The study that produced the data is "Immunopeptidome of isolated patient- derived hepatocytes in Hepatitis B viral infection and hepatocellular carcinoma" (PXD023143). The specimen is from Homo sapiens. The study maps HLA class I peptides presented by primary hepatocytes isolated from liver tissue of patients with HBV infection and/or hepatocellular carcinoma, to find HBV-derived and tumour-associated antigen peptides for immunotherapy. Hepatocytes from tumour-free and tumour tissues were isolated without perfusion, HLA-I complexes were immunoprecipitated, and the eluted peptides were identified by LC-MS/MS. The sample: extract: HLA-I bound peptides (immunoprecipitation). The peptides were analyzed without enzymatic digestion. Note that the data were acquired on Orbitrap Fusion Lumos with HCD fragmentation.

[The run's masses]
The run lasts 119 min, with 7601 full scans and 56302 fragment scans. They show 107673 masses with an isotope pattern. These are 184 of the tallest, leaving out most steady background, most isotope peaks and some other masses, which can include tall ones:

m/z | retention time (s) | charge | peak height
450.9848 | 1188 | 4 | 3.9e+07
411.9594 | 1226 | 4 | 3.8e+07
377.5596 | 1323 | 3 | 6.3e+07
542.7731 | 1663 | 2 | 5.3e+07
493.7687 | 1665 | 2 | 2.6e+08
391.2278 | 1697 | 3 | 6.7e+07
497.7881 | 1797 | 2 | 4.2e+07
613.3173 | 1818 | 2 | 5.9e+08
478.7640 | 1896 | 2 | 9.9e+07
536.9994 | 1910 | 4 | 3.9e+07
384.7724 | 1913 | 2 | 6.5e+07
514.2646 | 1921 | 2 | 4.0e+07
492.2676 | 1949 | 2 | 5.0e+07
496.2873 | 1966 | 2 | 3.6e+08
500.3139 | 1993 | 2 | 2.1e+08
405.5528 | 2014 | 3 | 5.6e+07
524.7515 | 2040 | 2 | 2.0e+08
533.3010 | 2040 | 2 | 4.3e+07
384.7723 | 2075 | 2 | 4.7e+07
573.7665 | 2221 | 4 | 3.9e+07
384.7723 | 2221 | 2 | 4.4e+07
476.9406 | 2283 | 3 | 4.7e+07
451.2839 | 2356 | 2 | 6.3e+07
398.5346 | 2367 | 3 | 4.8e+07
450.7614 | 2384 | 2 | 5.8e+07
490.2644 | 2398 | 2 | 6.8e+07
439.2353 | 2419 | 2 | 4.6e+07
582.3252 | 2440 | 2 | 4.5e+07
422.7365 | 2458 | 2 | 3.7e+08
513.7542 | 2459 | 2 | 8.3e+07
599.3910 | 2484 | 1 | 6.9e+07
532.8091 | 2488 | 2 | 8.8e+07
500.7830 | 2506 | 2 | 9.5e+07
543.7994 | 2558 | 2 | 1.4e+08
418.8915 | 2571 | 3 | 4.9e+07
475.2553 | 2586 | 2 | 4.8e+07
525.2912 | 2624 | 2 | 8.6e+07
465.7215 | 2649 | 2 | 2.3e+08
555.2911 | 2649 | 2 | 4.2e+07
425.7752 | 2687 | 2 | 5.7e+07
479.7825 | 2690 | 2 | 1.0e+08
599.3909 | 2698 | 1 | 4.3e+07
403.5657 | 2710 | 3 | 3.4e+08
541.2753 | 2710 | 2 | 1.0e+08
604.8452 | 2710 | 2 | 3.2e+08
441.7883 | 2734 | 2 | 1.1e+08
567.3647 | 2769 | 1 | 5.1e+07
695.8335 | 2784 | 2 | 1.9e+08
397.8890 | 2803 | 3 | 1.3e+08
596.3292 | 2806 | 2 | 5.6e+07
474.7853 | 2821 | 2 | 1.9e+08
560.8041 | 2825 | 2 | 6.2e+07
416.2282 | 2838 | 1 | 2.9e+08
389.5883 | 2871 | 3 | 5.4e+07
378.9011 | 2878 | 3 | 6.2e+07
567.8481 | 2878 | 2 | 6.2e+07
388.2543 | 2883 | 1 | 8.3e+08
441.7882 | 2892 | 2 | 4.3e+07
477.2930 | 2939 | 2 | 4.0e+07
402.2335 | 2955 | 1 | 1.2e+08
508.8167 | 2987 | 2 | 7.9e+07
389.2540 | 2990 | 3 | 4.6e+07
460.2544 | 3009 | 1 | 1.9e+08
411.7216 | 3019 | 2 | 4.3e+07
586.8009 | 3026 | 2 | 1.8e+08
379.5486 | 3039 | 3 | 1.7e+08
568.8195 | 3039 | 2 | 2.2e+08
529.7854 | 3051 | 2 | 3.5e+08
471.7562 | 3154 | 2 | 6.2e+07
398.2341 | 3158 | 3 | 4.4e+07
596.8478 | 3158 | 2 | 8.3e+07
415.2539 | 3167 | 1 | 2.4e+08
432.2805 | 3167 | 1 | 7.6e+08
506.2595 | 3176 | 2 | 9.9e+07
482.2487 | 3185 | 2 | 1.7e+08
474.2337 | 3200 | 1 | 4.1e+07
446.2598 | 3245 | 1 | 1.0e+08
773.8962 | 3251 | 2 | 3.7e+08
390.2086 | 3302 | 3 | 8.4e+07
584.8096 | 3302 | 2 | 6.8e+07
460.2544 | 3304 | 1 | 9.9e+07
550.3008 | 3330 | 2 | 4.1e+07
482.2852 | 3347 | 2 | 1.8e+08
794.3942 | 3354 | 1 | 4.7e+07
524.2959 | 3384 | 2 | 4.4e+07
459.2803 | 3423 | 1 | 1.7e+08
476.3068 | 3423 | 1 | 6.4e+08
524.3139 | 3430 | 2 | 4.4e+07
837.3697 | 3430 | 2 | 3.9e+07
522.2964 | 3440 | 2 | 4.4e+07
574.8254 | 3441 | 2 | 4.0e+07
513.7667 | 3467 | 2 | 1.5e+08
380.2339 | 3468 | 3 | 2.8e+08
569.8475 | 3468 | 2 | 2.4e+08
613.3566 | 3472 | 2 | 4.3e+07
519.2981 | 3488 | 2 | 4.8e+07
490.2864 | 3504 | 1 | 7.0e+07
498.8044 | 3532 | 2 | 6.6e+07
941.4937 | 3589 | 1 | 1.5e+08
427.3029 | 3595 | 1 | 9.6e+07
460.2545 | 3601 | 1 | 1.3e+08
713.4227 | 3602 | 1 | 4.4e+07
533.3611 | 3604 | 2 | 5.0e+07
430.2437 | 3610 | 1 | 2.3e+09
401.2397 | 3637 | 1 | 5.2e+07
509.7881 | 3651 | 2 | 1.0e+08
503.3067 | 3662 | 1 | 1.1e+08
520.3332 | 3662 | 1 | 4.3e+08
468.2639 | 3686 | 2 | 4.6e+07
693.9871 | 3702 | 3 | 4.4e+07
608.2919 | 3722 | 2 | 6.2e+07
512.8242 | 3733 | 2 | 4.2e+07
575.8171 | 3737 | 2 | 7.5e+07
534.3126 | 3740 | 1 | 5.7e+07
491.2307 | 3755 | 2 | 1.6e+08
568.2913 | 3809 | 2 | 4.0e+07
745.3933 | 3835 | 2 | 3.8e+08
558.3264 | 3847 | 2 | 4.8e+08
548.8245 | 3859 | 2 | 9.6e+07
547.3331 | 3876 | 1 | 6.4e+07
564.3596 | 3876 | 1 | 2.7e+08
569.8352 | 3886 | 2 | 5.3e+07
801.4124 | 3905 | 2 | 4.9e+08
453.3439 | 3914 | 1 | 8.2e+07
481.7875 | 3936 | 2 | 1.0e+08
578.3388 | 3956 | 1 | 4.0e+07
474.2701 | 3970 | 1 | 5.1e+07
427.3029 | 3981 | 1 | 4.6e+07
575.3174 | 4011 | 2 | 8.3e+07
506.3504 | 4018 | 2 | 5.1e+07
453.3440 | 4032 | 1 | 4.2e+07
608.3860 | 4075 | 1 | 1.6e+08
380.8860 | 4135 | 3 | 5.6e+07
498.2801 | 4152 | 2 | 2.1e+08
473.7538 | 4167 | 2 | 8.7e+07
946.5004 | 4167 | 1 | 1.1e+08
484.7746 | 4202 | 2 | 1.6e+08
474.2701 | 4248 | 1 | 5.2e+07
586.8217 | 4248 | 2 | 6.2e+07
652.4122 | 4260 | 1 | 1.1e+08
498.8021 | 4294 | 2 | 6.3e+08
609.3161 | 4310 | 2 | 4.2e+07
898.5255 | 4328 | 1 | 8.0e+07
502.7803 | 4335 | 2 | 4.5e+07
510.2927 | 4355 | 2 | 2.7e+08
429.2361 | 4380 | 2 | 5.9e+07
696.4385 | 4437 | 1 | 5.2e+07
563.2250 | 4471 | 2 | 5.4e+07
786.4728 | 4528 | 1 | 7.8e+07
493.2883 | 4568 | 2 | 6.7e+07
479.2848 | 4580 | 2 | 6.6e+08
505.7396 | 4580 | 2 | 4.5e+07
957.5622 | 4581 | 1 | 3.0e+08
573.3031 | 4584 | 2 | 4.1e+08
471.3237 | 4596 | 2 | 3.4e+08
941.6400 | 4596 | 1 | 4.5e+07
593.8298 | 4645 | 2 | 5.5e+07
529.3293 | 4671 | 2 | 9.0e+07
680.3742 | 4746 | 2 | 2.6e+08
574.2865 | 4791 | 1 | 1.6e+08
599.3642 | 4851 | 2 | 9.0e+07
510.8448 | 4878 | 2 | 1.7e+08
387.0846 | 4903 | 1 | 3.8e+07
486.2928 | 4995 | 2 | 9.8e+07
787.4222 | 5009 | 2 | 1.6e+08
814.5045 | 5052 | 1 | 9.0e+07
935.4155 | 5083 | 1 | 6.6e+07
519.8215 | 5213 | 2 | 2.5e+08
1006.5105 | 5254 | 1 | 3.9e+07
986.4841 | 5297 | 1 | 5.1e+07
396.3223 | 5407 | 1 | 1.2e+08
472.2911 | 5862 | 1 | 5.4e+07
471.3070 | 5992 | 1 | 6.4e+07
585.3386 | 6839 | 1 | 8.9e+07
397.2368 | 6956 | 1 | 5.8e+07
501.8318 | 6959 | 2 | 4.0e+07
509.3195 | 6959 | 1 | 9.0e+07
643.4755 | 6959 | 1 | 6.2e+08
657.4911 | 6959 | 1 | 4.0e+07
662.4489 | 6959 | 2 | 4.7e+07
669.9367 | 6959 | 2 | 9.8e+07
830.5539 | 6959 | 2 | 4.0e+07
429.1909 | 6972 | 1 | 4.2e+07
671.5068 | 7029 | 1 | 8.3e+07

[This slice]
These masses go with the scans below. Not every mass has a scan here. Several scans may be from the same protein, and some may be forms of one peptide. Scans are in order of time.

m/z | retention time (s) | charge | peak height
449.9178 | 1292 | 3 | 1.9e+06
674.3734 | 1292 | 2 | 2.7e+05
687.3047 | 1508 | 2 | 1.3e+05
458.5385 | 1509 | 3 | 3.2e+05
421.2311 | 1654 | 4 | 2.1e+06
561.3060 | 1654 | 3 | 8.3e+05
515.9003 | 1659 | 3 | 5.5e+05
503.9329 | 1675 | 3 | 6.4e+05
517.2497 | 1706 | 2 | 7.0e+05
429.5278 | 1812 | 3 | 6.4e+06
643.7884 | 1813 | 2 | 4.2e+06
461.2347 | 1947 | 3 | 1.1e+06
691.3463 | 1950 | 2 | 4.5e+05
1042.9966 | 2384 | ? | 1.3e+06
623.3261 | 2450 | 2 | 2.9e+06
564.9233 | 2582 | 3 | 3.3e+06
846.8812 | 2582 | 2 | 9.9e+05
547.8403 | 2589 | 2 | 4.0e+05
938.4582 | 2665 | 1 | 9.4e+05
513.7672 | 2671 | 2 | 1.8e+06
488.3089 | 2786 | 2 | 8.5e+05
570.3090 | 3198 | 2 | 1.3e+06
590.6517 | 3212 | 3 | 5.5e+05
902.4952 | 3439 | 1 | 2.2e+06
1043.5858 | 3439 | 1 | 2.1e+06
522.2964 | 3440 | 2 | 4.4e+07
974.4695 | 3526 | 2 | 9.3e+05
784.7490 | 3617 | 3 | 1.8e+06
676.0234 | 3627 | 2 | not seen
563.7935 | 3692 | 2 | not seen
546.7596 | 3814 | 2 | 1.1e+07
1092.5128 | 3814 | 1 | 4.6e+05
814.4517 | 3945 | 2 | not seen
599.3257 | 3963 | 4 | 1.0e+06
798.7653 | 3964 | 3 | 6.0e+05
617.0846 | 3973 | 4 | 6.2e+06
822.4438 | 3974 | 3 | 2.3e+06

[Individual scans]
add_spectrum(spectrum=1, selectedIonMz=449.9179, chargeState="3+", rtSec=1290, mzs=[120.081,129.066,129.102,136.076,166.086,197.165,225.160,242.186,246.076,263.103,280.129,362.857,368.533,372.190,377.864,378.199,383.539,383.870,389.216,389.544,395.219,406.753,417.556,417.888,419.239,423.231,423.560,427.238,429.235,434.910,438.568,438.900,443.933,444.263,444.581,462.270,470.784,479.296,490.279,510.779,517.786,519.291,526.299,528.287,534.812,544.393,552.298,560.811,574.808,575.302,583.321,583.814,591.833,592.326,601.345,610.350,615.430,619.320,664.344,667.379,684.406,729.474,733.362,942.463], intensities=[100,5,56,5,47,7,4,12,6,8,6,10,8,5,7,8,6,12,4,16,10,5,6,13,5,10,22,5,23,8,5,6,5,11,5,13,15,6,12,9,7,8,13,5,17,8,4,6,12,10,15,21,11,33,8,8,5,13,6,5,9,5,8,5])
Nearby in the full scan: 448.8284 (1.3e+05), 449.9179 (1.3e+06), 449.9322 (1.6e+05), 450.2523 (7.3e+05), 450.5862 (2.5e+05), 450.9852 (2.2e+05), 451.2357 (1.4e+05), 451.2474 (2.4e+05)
Matched peaks:
166.086  y(1) +F
280.129  y(2) +N
664.344  y(5) +KQQ
242.186  b(2) +KL
684.406  b(6)
406.753  b(7)^2+ +K
470.784  b(8)^2+ +Q
534.812  b(9)^2+ +Q
591.833  b(10)^2+ +N
263.103  y(2)-17
225.160  b(2)-17
667.379  b(6)-17
462.270  b(8)-17^2+
526.299  b(9)-17^2+
583.321  b(10)-17^2+
120.081  imm. F
Call: KLKEANKQQNF (firm)

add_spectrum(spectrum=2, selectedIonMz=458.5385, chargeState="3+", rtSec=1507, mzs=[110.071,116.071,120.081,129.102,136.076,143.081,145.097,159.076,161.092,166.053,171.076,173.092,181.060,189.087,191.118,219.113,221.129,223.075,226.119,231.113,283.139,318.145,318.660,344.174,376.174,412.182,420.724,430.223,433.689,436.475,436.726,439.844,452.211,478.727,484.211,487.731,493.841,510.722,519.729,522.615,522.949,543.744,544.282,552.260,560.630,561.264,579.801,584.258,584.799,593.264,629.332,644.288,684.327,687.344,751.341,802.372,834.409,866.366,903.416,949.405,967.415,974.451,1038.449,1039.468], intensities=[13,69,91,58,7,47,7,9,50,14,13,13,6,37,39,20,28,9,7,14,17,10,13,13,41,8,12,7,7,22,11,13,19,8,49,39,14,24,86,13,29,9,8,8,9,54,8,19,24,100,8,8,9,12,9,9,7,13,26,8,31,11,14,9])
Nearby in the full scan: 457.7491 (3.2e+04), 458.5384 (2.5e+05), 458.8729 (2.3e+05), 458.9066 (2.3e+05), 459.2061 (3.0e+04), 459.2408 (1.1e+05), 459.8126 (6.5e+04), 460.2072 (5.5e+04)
Matched peaks:
166.053  y(1) +M(ox)
223.075  y(2) +G
318.660  y(5)^2+ +RKE
751.341  y(6) +D
376.174  y(6)^2+
866.366  y(7) +D
433.689  y(7)^2+
967.415  y(8) +T
484.211  y(8)^2+
1038.449  y(9) +A
519.729  y(9)^2+
593.264  y(10)^2+ +F
189.087  b(2) +ST
159.076  y(2)-64
687.344  y(6)-64
344.174  y(6)-64^2+
802.372  y(7)-64
903.416  y(8)-64
949.405  y(8)-18
452.211  y(8)-64^2+
974.451  y(9)-64
487.731  y(9)-64^2+
510.722  y(9)-18^2+
561.264  y(10)-64^2+
584.258  y(10)-18^2+
171.076  b(2)-18
318.145  b(3)-18
161.092  a(2)
145.097  internal AT-28
173.092  internal AT
191.118  internal FA-28
219.113  internal FA
120.081  imm. F
Call: STFATDDRKEGM(ox) (firm)

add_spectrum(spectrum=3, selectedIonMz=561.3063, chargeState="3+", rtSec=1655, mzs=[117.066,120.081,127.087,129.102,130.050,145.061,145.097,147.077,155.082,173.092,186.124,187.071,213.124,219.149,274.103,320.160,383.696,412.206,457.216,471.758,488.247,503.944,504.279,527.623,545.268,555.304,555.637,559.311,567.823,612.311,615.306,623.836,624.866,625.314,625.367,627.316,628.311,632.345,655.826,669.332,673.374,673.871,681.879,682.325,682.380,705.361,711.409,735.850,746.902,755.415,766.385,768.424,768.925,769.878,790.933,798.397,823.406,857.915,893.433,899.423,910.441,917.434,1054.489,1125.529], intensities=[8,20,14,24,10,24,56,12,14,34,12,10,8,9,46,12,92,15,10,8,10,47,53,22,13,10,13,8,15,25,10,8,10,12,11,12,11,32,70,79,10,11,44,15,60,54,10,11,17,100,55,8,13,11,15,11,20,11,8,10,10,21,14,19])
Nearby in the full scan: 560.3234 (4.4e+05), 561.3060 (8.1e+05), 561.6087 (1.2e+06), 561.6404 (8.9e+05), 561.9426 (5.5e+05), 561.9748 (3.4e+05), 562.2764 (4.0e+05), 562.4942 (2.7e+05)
Matched peaks:
147.077  y(1) +Q
567.823  y(9)^2+
632.345  y(10)^2+ +E
681.879  y(11)^2+ +V
755.415  y(12)^2+ +F
503.944  y(12)^3+
790.933  y(13)^2+ +A
527.623  y(13)^3+
173.092  b(2) +TA
320.160  b(3) +F
768.424  b(13)^2+
130.050  y(1)-17
559.311  y(9)-17^2+
623.836  y(10)-17^2+
746.902  y(12)-17^2+
155.082  b(2)-18
145.097  a(2)
555.304  prec-18^3+
504.279  internal FVEK
120.081  imm. F
555.637  prec-18^3+ isotope
682.380  y(11)^2+ isotope
768.925  b(13)^2+ isotope
Call: TAFVEKRKANFKDQ (good)

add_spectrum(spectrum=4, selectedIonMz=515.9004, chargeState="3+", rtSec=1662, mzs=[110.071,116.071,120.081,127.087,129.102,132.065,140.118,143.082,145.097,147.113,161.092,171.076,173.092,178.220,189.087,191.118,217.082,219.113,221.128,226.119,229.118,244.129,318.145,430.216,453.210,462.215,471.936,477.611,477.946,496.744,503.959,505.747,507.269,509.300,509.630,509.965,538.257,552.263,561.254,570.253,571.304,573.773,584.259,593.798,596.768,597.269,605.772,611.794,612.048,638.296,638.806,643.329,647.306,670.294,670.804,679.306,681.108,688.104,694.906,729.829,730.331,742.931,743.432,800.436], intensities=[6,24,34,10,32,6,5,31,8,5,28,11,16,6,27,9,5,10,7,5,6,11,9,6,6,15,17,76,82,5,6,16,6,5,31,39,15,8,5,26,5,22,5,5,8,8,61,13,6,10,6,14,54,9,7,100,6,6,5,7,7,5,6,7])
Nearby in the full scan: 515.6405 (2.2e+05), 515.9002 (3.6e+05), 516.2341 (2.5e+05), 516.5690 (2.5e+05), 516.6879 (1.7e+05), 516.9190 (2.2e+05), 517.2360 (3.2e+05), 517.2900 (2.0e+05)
Compared with scan 2, this peptide measures about 172.09 Da heavier. Shared peaks include that scan's b(2). Shifted by that mass, divided by the ion's charge: scan 2's y(6)^2+ to 462.215 (y(8)^2+ here), y(8)^2+ to 570.253 (y(10)^2+ here), y(9)^2+ to 605.772 (y(11)^2+ here), y(10)^2+ to 679.306 (y(12)^2+ here).
Matched peaks:
462.215  y(8)^2+
570.253  y(10)^2+ +TD
605.772  y(11)^2+ +A
679.306  y(12)^2+ +F
729.829  y(13)^2+ +T
189.087  b(2) +ST
173.092  y(2)-18
430.216  y(8)-64^2+
453.210  y(8)-18^2+
538.257  y(10)-64^2+
561.254  y(10)-18^2+
573.773  y(11)-64^2+
596.768  y(11)-18^2+
647.306  y(12)-64^2+
670.294  y(12)-18^2+
171.076  b(2)-18
318.145  b(3)-18
161.092  a(2)
120.081  imm. F
597.269  y(11)-18^2+ isotope
730.331  y(13)^2+ isotope
Call: STFATDDRKEGM(ox)TA (good)

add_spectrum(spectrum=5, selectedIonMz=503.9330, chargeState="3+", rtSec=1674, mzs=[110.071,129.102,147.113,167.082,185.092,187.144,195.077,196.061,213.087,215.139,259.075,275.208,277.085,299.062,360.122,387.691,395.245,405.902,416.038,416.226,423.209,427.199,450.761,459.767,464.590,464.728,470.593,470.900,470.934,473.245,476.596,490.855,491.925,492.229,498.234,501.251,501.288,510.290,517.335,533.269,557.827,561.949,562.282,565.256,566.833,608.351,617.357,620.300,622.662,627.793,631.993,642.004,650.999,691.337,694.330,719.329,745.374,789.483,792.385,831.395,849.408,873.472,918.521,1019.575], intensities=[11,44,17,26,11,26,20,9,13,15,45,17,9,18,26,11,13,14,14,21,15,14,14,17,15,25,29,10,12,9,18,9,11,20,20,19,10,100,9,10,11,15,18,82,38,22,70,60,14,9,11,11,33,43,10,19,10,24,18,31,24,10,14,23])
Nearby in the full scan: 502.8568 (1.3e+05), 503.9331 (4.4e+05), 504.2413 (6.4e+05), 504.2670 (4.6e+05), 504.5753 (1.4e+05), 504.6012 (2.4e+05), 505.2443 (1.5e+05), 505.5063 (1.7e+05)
Matched peaks:
147.113  y(1) +K
275.208  y(2) +K
517.335  y(4) +LE
789.483  y(7) +GSK
395.245  y(7)^2+
918.521  y(8) +E
459.767  y(8)^2+
1019.575  y(9) +T
510.290  y(9)^2+
566.833  y(10)^2+ +L
617.357  y(11)^2+ +T
277.085  b(2) +EM(ox)
129.102  y(1)-18
450.761  y(8)-18^2+
501.288  y(9)-18^2+
557.827  y(10)-18^2+
608.351  y(11)-18^2+
213.087  b(2)-64
259.075  b(2)-18
360.122  b(3)-18
Call: EM(ox)TLTEGSKLEKK (firm)
Another precursor seems to contribute: RM(ox)FGGPGTASRPSSS/3 at m/z 504.24, with y(5) 533.269, b(5) 565.256, y(6) 620.300, y(7) 691.337, b(7) 719.329, y(8) 792.385, y(9) 849.408

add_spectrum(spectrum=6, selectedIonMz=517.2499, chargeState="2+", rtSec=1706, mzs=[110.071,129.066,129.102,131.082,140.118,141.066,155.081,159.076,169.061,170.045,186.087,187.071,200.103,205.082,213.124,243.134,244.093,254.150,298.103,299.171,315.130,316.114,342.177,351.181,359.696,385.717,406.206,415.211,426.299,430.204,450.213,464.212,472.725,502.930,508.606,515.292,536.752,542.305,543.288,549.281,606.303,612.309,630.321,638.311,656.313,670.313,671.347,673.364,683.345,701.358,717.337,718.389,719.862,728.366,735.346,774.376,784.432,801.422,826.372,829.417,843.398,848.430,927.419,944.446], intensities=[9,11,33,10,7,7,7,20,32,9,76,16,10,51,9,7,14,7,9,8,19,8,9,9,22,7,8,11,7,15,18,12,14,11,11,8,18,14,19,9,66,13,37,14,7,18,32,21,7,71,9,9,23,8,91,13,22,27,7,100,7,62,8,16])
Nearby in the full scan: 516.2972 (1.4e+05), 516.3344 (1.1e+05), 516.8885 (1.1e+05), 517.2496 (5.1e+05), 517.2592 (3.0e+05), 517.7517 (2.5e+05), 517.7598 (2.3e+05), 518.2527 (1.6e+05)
Matched peaks:
205.082  y(2) +DA
159.076  b(2) +TG
430.204  b(4) +DR
543.288  b(5) +I
630.321  b(6) +S
701.358  b(7) +A
351.181  b(7)^2+
829.417  b(8) +Q
415.211  b(8)^2+
944.446  b(9) +D
472.725  b(9)^2+
187.071  y(2)-18
315.130  y(3)-18
316.114  y(3)-17
141.066  b(2)-18
612.309  b(6)-18
683.345  b(7)-18
342.177  b(7)-18^2+
406.206  b(8)-18^2+
927.419  b(9)-17
464.212  b(9)-17^2+
131.082  a(2)
515.292  a(5)
673.364  a(7)
801.422  a(8)
Call: TGDRISAQDA (firm)

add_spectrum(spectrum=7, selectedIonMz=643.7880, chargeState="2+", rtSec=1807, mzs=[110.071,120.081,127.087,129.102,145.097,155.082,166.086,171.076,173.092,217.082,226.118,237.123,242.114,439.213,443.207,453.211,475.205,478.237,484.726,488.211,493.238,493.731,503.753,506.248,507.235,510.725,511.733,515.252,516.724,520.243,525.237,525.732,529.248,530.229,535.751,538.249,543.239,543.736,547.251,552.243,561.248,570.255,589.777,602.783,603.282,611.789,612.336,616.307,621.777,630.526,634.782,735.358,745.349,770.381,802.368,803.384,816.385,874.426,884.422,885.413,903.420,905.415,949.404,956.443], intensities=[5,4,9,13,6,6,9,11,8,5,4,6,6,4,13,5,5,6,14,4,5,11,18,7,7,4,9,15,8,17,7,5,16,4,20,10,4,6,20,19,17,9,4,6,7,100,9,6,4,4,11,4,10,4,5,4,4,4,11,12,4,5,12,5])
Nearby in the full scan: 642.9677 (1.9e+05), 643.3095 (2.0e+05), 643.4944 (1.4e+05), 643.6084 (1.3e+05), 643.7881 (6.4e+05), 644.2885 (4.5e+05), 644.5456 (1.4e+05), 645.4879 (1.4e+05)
Matched peaks:
166.086  y(1) +F
237.123  y(2) +A
478.237  y(8)^2+
535.751  y(9)^2+ +D
217.082  b(2) +TD
488.211  b(4) +DR
616.307  b(5) +K
745.349  b(6) +E
802.368  b(7) +G
949.404  b(8) +M(ox)
475.205  b(8)^2+
525.732  b(9)^2+ +T
561.248  b(10)^2+ +A
503.753  y(9)-64^2+
516.724  b(9)-18^2+
552.243  b(10)-18^2+
611.789  prec-64^2+
634.782  prec-18^2+
120.081  imm. F
Call: TDDRKEGM(ox)TAF (firm)

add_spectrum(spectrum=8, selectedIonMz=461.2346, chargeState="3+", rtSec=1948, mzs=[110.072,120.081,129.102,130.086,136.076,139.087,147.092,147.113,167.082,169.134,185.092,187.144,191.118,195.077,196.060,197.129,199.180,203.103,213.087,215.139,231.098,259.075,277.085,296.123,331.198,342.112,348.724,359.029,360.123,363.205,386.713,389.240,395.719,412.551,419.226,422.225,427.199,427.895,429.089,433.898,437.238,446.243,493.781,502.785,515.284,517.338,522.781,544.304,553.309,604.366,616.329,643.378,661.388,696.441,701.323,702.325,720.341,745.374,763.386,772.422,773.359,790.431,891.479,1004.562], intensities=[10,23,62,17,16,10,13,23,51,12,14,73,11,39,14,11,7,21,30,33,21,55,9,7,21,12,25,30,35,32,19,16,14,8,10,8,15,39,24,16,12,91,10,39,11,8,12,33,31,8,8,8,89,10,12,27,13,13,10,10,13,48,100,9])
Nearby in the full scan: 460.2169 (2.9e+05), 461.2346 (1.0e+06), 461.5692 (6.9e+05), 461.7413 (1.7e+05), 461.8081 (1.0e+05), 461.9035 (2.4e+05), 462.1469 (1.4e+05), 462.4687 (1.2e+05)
Compared with scan 5, this peptide measures about 128.10 Da lighter. The peaks in common include scan 5's b(2) and y(1). Moved by the same mass, divided by the ion's charge: scan 5's y(4) to 389.240 (y(3) here), y(7) to 661.388 (y(6) here), y(7)^2+ to 331.198 (y(6)^2+ here), y(8) to 790.431 (y(7) here), y(8)^2+ to 395.719 (y(7)^2+ here).
Matched peaks:
147.113  y(1) +K
389.240  y(3) +LE
517.338  y(4) +K
604.366  y(5) +S
661.388  y(6) +G
331.198  y(6)^2+
790.431  y(7) +E
395.719  y(7)^2+
891.479  y(8) +T
446.243  y(8)^2+
1004.562  y(9) +L
502.785  y(9)^2+
553.309  y(10)^2+ +T
277.085  b(2) +EM(ox)
129.102  y(1)-18
130.086  y(1)-17
643.378  y(6)-18
772.422  y(7)-18
386.713  y(7)-18^2+
437.238  y(8)-18^2+
493.781  y(9)-18^2+
544.304  y(10)-18^2+
213.087  b(2)-64
259.075  b(2)-18
360.123  b(3)-18
187.144  internal TL-28
197.129  internal TL-18
203.103  internal TE-28
215.139  internal TL
231.098  internal TE
Call: EM(ox)TLTEGSKLEK (firm)

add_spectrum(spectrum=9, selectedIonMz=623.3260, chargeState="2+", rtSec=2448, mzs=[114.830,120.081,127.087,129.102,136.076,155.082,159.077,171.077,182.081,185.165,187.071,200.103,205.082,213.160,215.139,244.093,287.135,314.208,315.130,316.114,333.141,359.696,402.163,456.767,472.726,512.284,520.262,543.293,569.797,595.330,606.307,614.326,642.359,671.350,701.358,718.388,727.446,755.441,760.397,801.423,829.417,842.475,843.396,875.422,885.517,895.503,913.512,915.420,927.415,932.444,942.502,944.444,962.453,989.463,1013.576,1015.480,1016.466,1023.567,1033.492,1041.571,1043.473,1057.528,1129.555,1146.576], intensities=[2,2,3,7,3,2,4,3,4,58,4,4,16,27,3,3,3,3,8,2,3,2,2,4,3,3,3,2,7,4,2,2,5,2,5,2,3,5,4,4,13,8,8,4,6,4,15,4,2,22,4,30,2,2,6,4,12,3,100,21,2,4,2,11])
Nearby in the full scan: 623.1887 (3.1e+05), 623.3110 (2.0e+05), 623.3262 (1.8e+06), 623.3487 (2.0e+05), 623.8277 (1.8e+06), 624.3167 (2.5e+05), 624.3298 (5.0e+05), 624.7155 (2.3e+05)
Relative to scan 6, this peptide measures about 212.15 Da heavier. Recurring here: that scan's y(2). Shifted by that mass: scan 6's b(4) to 642.359 (b(6) here), b(5) to 755.441 (b(7) here), b(6) to 842.475 (b(8) here), b(7) to 913.512 (b(9) here), b(8) to 1041.571 (b(10) here).
Matched peaks:
205.082  y(2) +DA
333.141  y(3) +Q
760.397  y(7)
875.422  y(8) +D
932.444  y(9) +G
1033.492  y(10) +T
1146.576  y(11) +L
213.160  b(2) +VL
314.208  b(3) +T
642.359  b(6) +GDR
755.441  b(7) +I
842.475  b(8) +S
913.512  b(9) +A
1041.571  b(10) +Q
187.071  y(2)-18
315.130  y(3)-18
316.114  y(3)-17
915.420  y(9)-17
1015.480  y(10)-18
1016.466  y(10)-17
1129.555  y(11)-17
895.503  b(9)-18
1023.567  b(10)-18
512.284  b(10)-18^2+
569.797  b(11)-18^2+
185.165  a(2)
727.446  a(7)
885.517  a(9)
1013.576  a(10)
614.326  prec-18^2+
159.077  internal TG
200.103  internal AQ
215.139  internal LT
244.093  internal QD
287.135  internal SAQ
402.163  internal SAQD
Call: VLTGDRISAQDA (firm)

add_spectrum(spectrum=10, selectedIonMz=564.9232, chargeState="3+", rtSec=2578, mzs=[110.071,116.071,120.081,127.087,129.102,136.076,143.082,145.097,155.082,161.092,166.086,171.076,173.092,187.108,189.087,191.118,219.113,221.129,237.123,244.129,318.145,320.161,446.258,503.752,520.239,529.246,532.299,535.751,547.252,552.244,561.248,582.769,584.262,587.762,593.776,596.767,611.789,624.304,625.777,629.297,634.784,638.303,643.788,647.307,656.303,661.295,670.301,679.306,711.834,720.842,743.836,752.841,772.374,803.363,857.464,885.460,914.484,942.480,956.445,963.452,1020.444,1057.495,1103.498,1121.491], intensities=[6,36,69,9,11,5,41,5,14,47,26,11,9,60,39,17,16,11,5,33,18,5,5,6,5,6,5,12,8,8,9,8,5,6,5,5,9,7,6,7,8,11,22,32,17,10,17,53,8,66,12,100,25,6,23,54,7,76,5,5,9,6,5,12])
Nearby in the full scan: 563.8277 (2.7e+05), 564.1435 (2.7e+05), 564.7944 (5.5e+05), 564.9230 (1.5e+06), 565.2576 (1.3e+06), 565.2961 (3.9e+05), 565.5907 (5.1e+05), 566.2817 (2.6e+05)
Compared with scan 4, the neutral mass is about 147.07 Da heavier. Shared peaks include scan 4's b(2). Shifted by that mass, divided by the ion's charge: that scan's y(8)^2+ to 535.751 (y(9)^2+ here), y(10)^2+ to 643.788 (y(11)^2+ here), y(11)^2+ to 679.306 (y(12)^2+ here), y(12)^2+ to 752.841 (y(13)^2+ here), y(13)^2+ to 803.363 (y(14)^2+ here).
Matched peaks:
166.086  y(1) +F
237.123  y(2) +A
535.751  y(9)^2+
643.788  y(11)^2+ +TD
679.306  y(12)^2+ +A
752.841  y(13)^2+ +F
803.363  y(14)^2+ +T
189.087  b(2) +ST
219.113  y(2)-18
320.161  y(3)-18
503.752  y(9)-64^2+
584.262  y(10)-18^2+
611.789  y(11)-64^2+
634.784  y(11)-18^2+
647.307  y(12)-64^2+
670.301  y(12)-18^2+
720.842  y(13)-64^2+
743.836  y(13)-18^2+
171.076  b(2)-18
318.145  b(3)-18
161.092  a(2)
120.081  imm. F
Call: STFATDDRKEGM(ox)TAF (firm)

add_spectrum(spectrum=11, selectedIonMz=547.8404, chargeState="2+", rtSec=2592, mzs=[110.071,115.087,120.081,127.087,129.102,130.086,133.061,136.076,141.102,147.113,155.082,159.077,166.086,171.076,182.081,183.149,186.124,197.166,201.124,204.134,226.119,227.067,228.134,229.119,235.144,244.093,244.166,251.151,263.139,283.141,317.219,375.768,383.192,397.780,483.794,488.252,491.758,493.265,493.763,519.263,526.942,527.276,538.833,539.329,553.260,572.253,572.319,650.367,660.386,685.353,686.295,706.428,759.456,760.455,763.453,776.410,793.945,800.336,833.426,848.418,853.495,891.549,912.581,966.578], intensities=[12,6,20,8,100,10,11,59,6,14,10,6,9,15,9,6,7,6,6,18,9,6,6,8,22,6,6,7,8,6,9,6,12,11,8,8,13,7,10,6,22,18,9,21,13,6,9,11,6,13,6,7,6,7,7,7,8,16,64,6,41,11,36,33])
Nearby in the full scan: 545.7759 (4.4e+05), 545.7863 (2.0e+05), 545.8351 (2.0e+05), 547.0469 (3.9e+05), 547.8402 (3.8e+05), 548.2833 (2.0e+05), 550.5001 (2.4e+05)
Matched peaks:
147.113  y(1) +K
204.134  y(2) +G
317.219  y(3) +I
706.428  y(6) +NKF
853.495  y(7) +F
966.578  y(8) +L
483.794  y(8)^2+
891.549  b(7)
129.102  y(1)-18
130.086  y(1)-17
186.124  y(2)-18
760.455  b(6)-18
538.833  prec-18^2+
539.329  prec-17^2+
120.081  imm. F
Call: KLFNKFIGK (firm)

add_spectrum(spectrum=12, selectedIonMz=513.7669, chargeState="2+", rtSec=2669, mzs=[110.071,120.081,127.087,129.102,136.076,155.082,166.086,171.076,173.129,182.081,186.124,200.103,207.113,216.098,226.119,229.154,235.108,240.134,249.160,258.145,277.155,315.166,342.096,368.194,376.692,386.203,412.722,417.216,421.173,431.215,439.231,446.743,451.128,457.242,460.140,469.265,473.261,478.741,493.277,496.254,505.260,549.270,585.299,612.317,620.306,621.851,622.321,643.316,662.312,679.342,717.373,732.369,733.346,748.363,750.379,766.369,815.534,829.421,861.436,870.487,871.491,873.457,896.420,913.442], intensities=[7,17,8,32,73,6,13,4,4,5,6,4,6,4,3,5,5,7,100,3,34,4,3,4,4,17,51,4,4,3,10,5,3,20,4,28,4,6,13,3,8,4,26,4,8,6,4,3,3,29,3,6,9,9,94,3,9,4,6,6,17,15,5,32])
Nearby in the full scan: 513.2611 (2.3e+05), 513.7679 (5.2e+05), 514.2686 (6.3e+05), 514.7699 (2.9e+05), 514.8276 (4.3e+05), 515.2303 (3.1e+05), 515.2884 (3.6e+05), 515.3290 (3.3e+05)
Matched peaks:
166.086  y(1) +F
493.277  y(4) +KAQ
622.321  y(5) +E
679.342  y(6) +G
750.379  y(7) +A
913.442  y(8) +Y
277.155  b(2) +IY
662.312  y(6)-17
732.369  y(7)-18
733.346  y(7)-17
896.420  y(8)-17
249.160  a(2)
200.103  internal AQ
207.113  internal YA-28
235.108  internal YA
240.134  internal EK-18
258.145  internal EK
315.166  internal GEK
386.203  internal AGEK
421.173  internal YAGE
457.242  internal EKAQ
120.081  imm. F
136.076  imm. Y
Call: IYAGEKAQF (firm)

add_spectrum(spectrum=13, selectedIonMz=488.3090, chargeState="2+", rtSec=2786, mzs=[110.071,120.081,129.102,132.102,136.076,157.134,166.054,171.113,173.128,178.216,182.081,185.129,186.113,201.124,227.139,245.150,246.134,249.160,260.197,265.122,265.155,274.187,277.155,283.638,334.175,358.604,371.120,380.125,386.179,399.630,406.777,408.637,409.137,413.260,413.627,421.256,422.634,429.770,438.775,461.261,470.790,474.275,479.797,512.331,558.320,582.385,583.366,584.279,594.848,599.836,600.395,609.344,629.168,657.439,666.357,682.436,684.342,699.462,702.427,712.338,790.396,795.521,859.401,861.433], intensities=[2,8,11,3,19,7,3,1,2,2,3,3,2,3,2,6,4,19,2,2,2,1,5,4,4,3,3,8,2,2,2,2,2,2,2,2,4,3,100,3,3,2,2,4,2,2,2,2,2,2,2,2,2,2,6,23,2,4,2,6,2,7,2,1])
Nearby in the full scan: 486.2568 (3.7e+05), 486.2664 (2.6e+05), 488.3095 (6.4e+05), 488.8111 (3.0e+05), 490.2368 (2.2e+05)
Matched peaks:
274.187  y(2) +RV
699.462  y(6)
406.777  y(7)^2+ +L
277.155  b(2) +YL
334.175  b(3) +G
702.427  b(6) +IVR
429.770  b(7)^2+ +R
413.260  y(3)-17
512.331  y(4)-17
682.436  y(6)-17
795.521  y(7)-17
421.256  b(7)-17^2+
249.160  a(2)
479.797  prec-17^2+
136.076  imm. Y
Call: YLGIVRRV (good)

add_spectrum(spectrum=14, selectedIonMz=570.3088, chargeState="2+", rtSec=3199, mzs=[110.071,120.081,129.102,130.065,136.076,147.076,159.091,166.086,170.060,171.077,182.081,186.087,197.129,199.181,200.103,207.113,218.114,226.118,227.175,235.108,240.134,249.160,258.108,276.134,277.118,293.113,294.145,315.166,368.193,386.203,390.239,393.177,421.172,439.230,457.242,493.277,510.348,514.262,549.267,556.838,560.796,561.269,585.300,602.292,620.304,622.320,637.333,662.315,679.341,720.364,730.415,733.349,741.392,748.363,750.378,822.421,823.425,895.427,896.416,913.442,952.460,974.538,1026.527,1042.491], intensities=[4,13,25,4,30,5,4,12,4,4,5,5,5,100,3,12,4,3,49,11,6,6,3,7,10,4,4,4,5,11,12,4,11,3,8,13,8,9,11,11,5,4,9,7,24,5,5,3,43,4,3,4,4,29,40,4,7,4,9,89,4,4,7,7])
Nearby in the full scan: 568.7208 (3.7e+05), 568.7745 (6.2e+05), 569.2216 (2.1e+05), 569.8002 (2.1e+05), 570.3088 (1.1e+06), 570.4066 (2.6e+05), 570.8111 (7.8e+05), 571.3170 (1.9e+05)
Against scan 12, the neutral mass is about 113.08 Da heavier. Shared peaks include that scan's y(1), y(4), y(5), y(6), y(7) and y(8). Shifted by that mass: that scan's b(2) to 390.239 (b(3) here).
Matched peaks:
166.086  y(1) +F
294.145  y(2) +Q
493.277  y(4) +KA
622.320  y(5) +E
679.341  y(6) +G
750.378  y(7) +A
913.442  y(8) +Y
1026.527  y(9) +I
227.175  b(2) +II
390.239  b(3) +Y
974.538  b(9)
276.134  y(2)-18
277.118  y(2)-17
662.315  y(6)-17
733.349  y(7)-17
895.427  y(8)-18
896.416  y(8)-17
199.181  a(2)
200.103  internal AQ
207.113  internal YA-28
235.108  internal YA
258.108  internal AGE
315.166  internal GEK
386.203  internal AGEK
421.172  internal YAGE
457.242  internal EKAQ
120.081  imm. F
136.076  imm. Y
Call: IIYAGEKAQF (firm)

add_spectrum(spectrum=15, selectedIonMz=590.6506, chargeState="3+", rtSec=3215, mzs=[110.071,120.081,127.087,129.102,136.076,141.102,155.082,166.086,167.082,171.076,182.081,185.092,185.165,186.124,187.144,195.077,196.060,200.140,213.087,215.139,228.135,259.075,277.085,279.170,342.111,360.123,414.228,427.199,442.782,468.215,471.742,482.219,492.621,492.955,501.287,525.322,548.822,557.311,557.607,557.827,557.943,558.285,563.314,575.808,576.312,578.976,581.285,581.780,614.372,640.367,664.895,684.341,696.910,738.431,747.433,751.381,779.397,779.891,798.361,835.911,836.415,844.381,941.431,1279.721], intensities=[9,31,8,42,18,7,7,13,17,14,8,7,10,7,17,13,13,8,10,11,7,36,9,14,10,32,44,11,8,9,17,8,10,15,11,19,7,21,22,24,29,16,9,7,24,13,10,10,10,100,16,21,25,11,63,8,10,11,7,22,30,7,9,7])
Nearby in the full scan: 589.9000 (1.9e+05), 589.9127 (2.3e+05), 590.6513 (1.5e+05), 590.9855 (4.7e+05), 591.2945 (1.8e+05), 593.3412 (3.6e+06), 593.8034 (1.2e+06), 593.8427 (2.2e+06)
Relative to scan 5, this peptide measures about 260.15 Da heavier. The peaks in common include scan 5's b(2). Shifted by that mass, divided by the ion's charge: that scan's y(7)^2+ to 525.322 (y(9)^2+ here), y(9) to 1279.721 (y(11) here), y(9)^2+ to 640.367 (y(11)^2+ here), y(10)^2+ to 696.910 (y(12)^2+ here), y(11)^2+ to 747.433 (y(13)^2+ here).
Matched peaks:
166.086  y(1) +F
279.170  y(2) +L
525.322  y(9)^2+
1279.721  y(11) +TE
640.367  y(11)^2+
696.910  y(12)^2+ +L
747.433  y(13)^2+ +T
277.085  b(2) +EM(ox)
738.431  y(13)-18^2+
213.087  b(2)-64
259.075  b(2)-18
360.123  b(3)-18
120.081  imm. F
Call: EM(ox)TLTEGSKLEKKLF (good)

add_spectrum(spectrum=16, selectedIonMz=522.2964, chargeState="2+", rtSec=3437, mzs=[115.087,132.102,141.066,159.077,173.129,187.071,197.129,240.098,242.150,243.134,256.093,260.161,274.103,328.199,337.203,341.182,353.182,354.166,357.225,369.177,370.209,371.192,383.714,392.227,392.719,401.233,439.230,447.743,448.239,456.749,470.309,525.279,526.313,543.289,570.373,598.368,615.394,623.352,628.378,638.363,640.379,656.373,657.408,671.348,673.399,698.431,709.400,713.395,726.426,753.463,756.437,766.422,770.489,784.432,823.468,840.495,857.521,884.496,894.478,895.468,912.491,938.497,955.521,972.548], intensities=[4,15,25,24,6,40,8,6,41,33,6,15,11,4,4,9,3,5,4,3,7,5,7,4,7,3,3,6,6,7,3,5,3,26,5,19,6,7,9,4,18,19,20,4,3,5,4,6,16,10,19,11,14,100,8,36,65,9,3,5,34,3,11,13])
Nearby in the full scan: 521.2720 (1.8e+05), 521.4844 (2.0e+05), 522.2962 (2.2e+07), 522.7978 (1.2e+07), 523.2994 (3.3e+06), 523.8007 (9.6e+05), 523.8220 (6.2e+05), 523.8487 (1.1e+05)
Matched peaks:
132.102  y(1) +L
260.161  y(2) +Q
657.408  y(5) +RLQ
770.489  y(6) +L
857.521  y(7) +S
972.548  y(8) +D
187.071  b(2) +AD
274.103  b(3) +S
543.289  b(5) +LR
656.373  b(6) +L
784.432  b(7) +Q
392.719  b(7)^2+
912.491  b(8) +Q
456.749  b(8)^2+
242.150  y(2)-18
243.134  y(2)-17
370.209  y(3)-18
371.192  y(3)-17
640.379  y(5)-17
753.463  y(6)-17
840.495  y(7)-17
955.521  y(8)-17
256.093  b(3)-18
369.177  b(4)-18
525.279  b(5)-18
638.363  b(6)-18
766.422  b(7)-18
383.714  b(7)-18^2+
894.478  b(8)-18
895.468  b(8)-17
447.743  b(8)-18^2+
448.239  b(8)-17^2+
159.077  a(2)
628.378  a(6)
756.437  a(7)
884.496  a(8)
357.225  internal SLR
470.309  internal SLRL
526.313  internal RLQQ
Call: ADSLRLQQL (firm)

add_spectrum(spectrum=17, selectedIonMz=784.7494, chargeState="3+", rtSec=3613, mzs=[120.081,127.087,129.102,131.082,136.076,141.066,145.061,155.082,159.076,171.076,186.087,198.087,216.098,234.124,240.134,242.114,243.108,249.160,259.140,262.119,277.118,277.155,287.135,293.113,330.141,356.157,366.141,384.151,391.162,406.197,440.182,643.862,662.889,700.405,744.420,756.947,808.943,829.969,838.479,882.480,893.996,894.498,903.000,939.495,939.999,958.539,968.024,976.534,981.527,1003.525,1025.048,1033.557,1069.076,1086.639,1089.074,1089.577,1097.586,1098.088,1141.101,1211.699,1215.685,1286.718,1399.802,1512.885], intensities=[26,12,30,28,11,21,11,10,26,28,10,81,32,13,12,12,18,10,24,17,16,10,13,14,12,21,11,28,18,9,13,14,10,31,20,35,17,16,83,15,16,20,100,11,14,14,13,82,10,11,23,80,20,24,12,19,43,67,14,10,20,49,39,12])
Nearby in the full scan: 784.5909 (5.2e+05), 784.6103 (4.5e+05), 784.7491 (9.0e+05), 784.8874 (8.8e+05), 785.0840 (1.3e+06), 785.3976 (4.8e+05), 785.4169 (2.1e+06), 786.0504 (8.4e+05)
Matched peaks:
958.539  y(9)
1086.639  y(10) +K
1215.685  y(11) +E
1286.718  y(12) +A
643.862  y(12)^2+
1399.802  y(13) +I
700.405  y(13)^2+
1512.885  y(14) +I
756.947  y(14)^2+
838.479  y(15)^2+ +Y
903.000  y(16)^2+ +E
976.534  y(17)^2+ +F
1033.557  y(18)^2+ +N
1069.076  y(19)^2+ +A
1097.586  y(20)^2+ +G
1141.101  y(21)^2+ +S
159.076  b(2) +AS
216.098  b(3) +G
287.135  b(4) +A
829.969  y(15)-17^2+
893.996  y(16)-18^2+
968.024  y(17)-17^2+
1025.048  y(18)-17^2+
1089.074  y(20)-17^2+
141.066  b(2)-18
198.087  b(3)-18
384.151  b(5)-17
131.082  a(2)
259.140  a(4)
145.061  internal SG
186.087  internal AN
234.124  internal NF-28
243.108  internal GAN
249.160  internal YI-28
262.119  internal NF
277.118  internal FE
277.155  internal YI
293.113  internal EY
330.141  internal NNT
391.162  internal NFE
406.197  internal EYI
440.182  internal FEY
120.081  imm. F
136.076  imm. Y
894.498  y(16)-18^2+ isotope
1089.577  y(20)-17^2+ isotope
1098.088  y(20)^2+ isotope
Call: ASGANFEYIIAEKRGKNNTVGL (firm)

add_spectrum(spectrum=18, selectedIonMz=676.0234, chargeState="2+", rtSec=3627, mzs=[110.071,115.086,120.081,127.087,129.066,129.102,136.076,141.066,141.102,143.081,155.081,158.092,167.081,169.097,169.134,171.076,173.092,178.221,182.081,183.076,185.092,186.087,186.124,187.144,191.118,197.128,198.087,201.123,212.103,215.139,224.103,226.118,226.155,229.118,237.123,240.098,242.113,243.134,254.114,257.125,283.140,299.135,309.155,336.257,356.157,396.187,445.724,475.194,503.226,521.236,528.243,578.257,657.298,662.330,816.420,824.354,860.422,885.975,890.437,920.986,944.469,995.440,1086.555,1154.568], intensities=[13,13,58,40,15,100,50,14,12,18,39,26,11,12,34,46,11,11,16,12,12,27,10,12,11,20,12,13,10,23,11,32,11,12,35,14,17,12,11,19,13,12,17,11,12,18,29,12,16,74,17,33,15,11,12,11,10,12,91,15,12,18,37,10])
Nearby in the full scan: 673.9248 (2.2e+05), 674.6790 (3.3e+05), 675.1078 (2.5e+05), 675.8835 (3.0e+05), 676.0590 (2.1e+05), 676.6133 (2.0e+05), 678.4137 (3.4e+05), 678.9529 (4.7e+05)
Matched peaks: nothing assigned
Call: no reliable match

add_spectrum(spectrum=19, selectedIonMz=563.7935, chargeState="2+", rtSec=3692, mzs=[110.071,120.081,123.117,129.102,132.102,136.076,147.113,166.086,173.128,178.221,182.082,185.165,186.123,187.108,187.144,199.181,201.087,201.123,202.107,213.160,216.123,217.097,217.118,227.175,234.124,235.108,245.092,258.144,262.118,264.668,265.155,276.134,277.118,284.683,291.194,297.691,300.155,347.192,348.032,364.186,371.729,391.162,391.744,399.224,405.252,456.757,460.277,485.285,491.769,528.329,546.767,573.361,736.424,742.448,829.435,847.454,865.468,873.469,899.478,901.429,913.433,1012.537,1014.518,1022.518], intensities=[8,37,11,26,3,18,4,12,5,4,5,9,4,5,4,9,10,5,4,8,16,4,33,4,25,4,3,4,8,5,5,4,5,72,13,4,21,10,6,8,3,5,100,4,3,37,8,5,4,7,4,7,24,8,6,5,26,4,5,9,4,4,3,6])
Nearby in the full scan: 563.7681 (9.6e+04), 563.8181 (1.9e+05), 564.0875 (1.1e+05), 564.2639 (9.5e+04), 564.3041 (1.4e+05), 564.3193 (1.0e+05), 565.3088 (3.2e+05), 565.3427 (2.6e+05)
Matched peaks:
147.113  y(1) +K
347.192  y(3) +AE
460.277  y(4) +I
573.361  y(5) +I
736.424  y(6) +Y
865.468  y(7) +E
1012.537  y(8) +F
262.118  b(2) +NF
391.162  b(3) +E
129.102  y(1)-18
258.144  y(2)-18
847.454  y(7)-18
245.092  b(2)-17
234.124  a(2)
120.081  imm. F
136.076  imm. Y
Call: NFEYIIAEK (firm)

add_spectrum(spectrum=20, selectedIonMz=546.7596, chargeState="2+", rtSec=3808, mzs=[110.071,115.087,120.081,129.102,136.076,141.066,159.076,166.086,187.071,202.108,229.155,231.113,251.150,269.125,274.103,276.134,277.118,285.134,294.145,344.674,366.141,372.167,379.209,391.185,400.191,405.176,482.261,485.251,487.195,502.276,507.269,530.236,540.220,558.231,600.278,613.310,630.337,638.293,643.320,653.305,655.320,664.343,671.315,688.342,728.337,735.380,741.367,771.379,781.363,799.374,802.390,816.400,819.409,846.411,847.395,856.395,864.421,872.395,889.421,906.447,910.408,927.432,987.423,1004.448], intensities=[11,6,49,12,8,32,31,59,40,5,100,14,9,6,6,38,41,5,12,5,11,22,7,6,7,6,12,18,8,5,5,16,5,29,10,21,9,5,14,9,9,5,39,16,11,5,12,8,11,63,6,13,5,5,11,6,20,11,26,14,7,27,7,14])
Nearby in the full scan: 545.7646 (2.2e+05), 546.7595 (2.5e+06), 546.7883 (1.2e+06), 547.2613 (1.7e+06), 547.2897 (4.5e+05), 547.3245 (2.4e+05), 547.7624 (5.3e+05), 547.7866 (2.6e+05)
Matched peaks:
166.086  y(1) +F
294.145  y(2) +Q
819.409  y(6)
906.447  y(7) +S
187.071  b(2) +AD
274.103  b(3) +S
558.231  b(5) +FH
671.315  b(6) +L
799.374  b(7) +Q
400.191  b(7)^2+
927.432  b(8) +Q
276.134  y(2)-18
277.118  y(2)-17
405.176  y(3)-17
655.320  y(5)-17
802.390  y(6)-17
889.421  y(7)-17
1004.448  y(8)-17
540.220  b(5)-18
653.305  b(6)-18
781.363  b(7)-18
391.185  b(7)-18^2+
910.408  b(8)-17
159.076  a(2)
530.236  a(5)
643.320  a(6)
771.379  a(7)
251.150  internal HL
285.134  internal FH
372.167  internal SFH
379.209  internal HLQ
485.251  internal SFHL
487.195  internal DSFH
507.269  internal HLQQ
110.071  imm. H
120.081  imm. F
Call: ADSFHLQQF (firm)

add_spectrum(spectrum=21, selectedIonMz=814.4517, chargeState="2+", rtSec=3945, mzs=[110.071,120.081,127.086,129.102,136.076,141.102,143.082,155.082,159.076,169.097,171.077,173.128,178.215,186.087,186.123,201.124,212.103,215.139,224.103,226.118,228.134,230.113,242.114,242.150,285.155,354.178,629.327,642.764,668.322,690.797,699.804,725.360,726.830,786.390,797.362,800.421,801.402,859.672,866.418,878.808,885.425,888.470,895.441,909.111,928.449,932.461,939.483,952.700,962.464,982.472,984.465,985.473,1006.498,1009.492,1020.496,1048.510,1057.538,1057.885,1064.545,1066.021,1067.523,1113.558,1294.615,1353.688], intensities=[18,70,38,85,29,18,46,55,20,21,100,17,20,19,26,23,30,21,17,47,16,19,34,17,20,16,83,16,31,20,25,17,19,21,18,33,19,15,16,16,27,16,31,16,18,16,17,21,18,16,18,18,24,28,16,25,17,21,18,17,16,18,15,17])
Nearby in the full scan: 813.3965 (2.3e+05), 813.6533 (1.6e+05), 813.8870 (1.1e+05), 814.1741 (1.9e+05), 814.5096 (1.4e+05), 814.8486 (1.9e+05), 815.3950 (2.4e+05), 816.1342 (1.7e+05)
Matched peaks: nothing assigned
Call: unidentified

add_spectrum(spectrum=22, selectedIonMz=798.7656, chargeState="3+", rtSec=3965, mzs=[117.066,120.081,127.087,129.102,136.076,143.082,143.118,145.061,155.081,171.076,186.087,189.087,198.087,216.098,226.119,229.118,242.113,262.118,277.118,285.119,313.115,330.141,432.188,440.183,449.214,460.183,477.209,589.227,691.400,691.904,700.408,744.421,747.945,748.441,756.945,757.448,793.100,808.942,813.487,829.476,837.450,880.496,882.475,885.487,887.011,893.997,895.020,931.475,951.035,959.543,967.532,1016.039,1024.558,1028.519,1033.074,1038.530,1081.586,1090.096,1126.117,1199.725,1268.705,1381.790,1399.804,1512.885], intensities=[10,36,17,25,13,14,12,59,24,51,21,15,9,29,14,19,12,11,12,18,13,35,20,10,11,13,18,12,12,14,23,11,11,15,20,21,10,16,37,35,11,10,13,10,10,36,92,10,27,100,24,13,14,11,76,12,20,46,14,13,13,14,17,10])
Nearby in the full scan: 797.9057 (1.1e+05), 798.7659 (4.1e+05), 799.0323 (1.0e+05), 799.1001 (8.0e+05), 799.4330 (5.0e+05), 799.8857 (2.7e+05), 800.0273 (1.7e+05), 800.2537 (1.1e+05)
Matched peaks:
1199.725  y(11)
1399.804  y(13) +AE
700.408  y(13)^2+
1512.885  y(14) +I
756.945  y(14)^2+
813.487  y(15)^2+ +I
895.020  y(16)^2+ +Y
959.543  y(17)^2+ +E
1033.074  y(18)^2+ +F
1090.096  y(19)^2+ +N
145.061  b(2) +SG
216.098  b(3) +A
330.141  b(4) +N
477.209  b(5) +F
1381.790  y(13)-18
691.400  y(13)-18^2+
747.945  y(14)-18^2+
951.035  y(17)-17^2+
1024.558  y(18)-17^2+
1081.586  y(19)-17^2+
198.087  b(3)-18
313.115  b(4)-17
460.183  b(5)-17
589.227  b(6)-17
1038.530  b(19)-17^2+
117.066  a(2)
449.214  a(5)
186.087  internal AN
262.118  internal NF
277.118  internal FE
440.183  internal FEY
120.081  imm. F
136.076  imm. Y
691.904  y(13)-18^2+ isotope
748.441  y(14)-18^2+ isotope
757.448  y(14)^2+ isotope
Call: SGANFEYIIAEKRGKNNTVGLI (good)

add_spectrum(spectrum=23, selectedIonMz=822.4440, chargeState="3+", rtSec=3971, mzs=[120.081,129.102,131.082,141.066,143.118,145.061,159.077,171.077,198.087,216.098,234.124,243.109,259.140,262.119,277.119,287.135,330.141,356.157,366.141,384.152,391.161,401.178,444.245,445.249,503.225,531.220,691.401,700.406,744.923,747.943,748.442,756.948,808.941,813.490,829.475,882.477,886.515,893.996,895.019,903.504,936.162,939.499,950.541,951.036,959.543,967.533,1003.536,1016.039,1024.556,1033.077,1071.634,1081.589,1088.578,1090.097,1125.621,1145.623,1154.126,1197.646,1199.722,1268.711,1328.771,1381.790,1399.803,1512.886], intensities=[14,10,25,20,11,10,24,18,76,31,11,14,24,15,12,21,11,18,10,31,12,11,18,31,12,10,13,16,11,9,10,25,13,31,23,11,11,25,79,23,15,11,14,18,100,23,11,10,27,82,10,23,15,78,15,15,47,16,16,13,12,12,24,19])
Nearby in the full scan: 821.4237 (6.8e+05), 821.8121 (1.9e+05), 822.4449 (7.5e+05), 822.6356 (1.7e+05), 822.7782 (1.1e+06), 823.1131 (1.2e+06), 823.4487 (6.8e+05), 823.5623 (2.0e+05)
Against scan 22, the neutral mass is about 71.04 Da heavier. Shared peaks include that scan's y(13)^2+, y(14), y(14)^2+, y(15)^2+, y(16)^2+, y(17)^2+, y(18)^2+ and y(19)^2+. Moved by the same mass: that scan's b(2) to 216.098 (b(3) here), b(3) to 287.135 (b(4) here), b(4) to 401.178 (b(5) here).
Matched peaks:
1071.634  y(10)
1199.722  y(11) +K
1328.771  y(12) +E
1399.803  y(13) +A
700.406  y(13)^2+
1512.886  y(14) +I
756.948  y(14)^2+
813.490  y(15)^2+ +I
895.019  y(16)^2+ +Y
959.543  y(17)^2+ +E
1033.077  y(18)^2+ +F
1090.097  y(19)^2+ +N
1125.621  y(20)^2+ +A
1154.126  y(21)^2+ +G
1197.646  y(22)^2+ +S
159.077  b(2) +AS
216.098  b(3) +G
287.135  b(4) +A
401.178  b(5) +N
1381.790  y(13)-18
691.401  y(13)-18^2+
747.943  y(14)-18^2+
886.515  y(16)-17^2+
950.541  y(17)-18^2+
951.036  y(17)-17^2+
1024.556  y(18)-17^2+
1081.589  y(19)-17^2+
1145.623  y(21)-17^2+
141.066  b(2)-18
198.087  b(3)-18
384.152  b(5)-17
531.220  b(6)-17
131.082  a(2)
259.140  a(4)
145.061  internal SG
234.124  internal NF-28
243.109  internal GAN
262.119  internal NF
277.119  internal FE
330.141  internal NNT
391.161  internal NFE
120.081  imm. F
748.442  y(14)-18^2+ isotope
Call: ASGANFEYIIAEKRGKNNTVGLI (firm)

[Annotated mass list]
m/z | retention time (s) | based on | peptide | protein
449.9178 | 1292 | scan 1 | KLKEANKQQNF | SPTAN1
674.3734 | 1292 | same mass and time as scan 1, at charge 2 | KLKEANKQQNF | SPTAN1
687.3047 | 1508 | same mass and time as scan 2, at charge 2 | STFATDDRKEGM(ox) | ECHS1
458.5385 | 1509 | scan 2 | STFATDDRKEGM(ox) | ECHS1
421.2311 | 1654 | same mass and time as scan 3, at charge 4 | TAFVEKRKANFKDQ | ECHS1
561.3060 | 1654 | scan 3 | TAFVEKRKANFKDQ | ECHS1
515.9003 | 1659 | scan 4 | STFATDDRKEGM(ox)TA | ECHS1
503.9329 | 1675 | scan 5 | EM(ox)TLTEGSKLEKK | ECHS1
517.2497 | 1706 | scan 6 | TGDRISAQDA | ECHS1
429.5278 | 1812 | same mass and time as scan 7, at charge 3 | TDDRKEGM(ox)TAF | ECHS1
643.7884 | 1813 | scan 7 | TDDRKEGM(ox)TAF | ECHS1
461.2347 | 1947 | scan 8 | EM(ox)TLTEGSKLEK | ECHS1
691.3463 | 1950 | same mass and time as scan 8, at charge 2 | EM(ox)TLTEGSKLEK | ECHS1
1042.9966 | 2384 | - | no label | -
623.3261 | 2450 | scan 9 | VLTGDRISAQDA | ECHS1
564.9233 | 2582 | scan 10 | STFATDDRKEGM(ox)TAF | ECHS1
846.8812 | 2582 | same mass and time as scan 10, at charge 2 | STFATDDRKEGM(ox)TAF | ECHS1
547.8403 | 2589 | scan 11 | KLFNKFIGK | IREB2
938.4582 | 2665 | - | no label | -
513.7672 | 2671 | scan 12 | IYAGEKAQF | ECHS1
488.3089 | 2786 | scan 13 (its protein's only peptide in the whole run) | YLGIVRRV | GPR88 (rests on one peptide)
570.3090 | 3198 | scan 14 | IIYAGEKAQF | ECHS1
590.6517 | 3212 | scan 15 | EM(ox)TLTEGSKLEKKLF | ECHS1
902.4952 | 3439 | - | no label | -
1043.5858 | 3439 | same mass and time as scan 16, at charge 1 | ADSLRLQQL | SPTAN1
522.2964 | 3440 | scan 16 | ADSLRLQQL | SPTAN1
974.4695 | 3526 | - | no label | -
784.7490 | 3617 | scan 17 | ASGANFEYIIAEKRGKNNTVGL | ECHS1
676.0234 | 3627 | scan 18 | no label | -
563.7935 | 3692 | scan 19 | NFEYIIAEK | ECHS1
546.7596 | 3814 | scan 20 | ADSFHLQQF | SPTAN1
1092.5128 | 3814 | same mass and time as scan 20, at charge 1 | ADSFHLQQF | SPTAN1
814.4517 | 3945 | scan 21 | no label | -
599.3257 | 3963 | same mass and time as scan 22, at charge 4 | SGANFEYIIAEKRGKNNTVGLI | ECHS1
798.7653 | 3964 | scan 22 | SGANFEYIIAEKRGKNNTVGLI | ECHS1
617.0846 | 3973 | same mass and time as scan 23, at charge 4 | ASGANFEYIIAEKRGKNNTVGLI | ECHS1
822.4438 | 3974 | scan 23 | ASGANFEYIIAEKRGKNNTVGLI | ECHS1

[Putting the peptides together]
- Scans 1, 16 and 20: 3 peptides of Spectrin alpha chain, non-erythrocytic 1 (SPTAN1, Q13813). These scans cover residues 570-578, 781-789 and 1653-1663 of its 2472 residues.
- Scans 2, 3, 4, 5, 6, 7, 8, 9, 10, 12, 14, 15, 17, 19, 22 and 23: 16 peptides of Enoyl-CoA hydratase, mitochondrial (ECHS1, P30084). These scans cover residues 28-50, 151-160, 192-203, 249-263 and 265-290 of its 290 residues.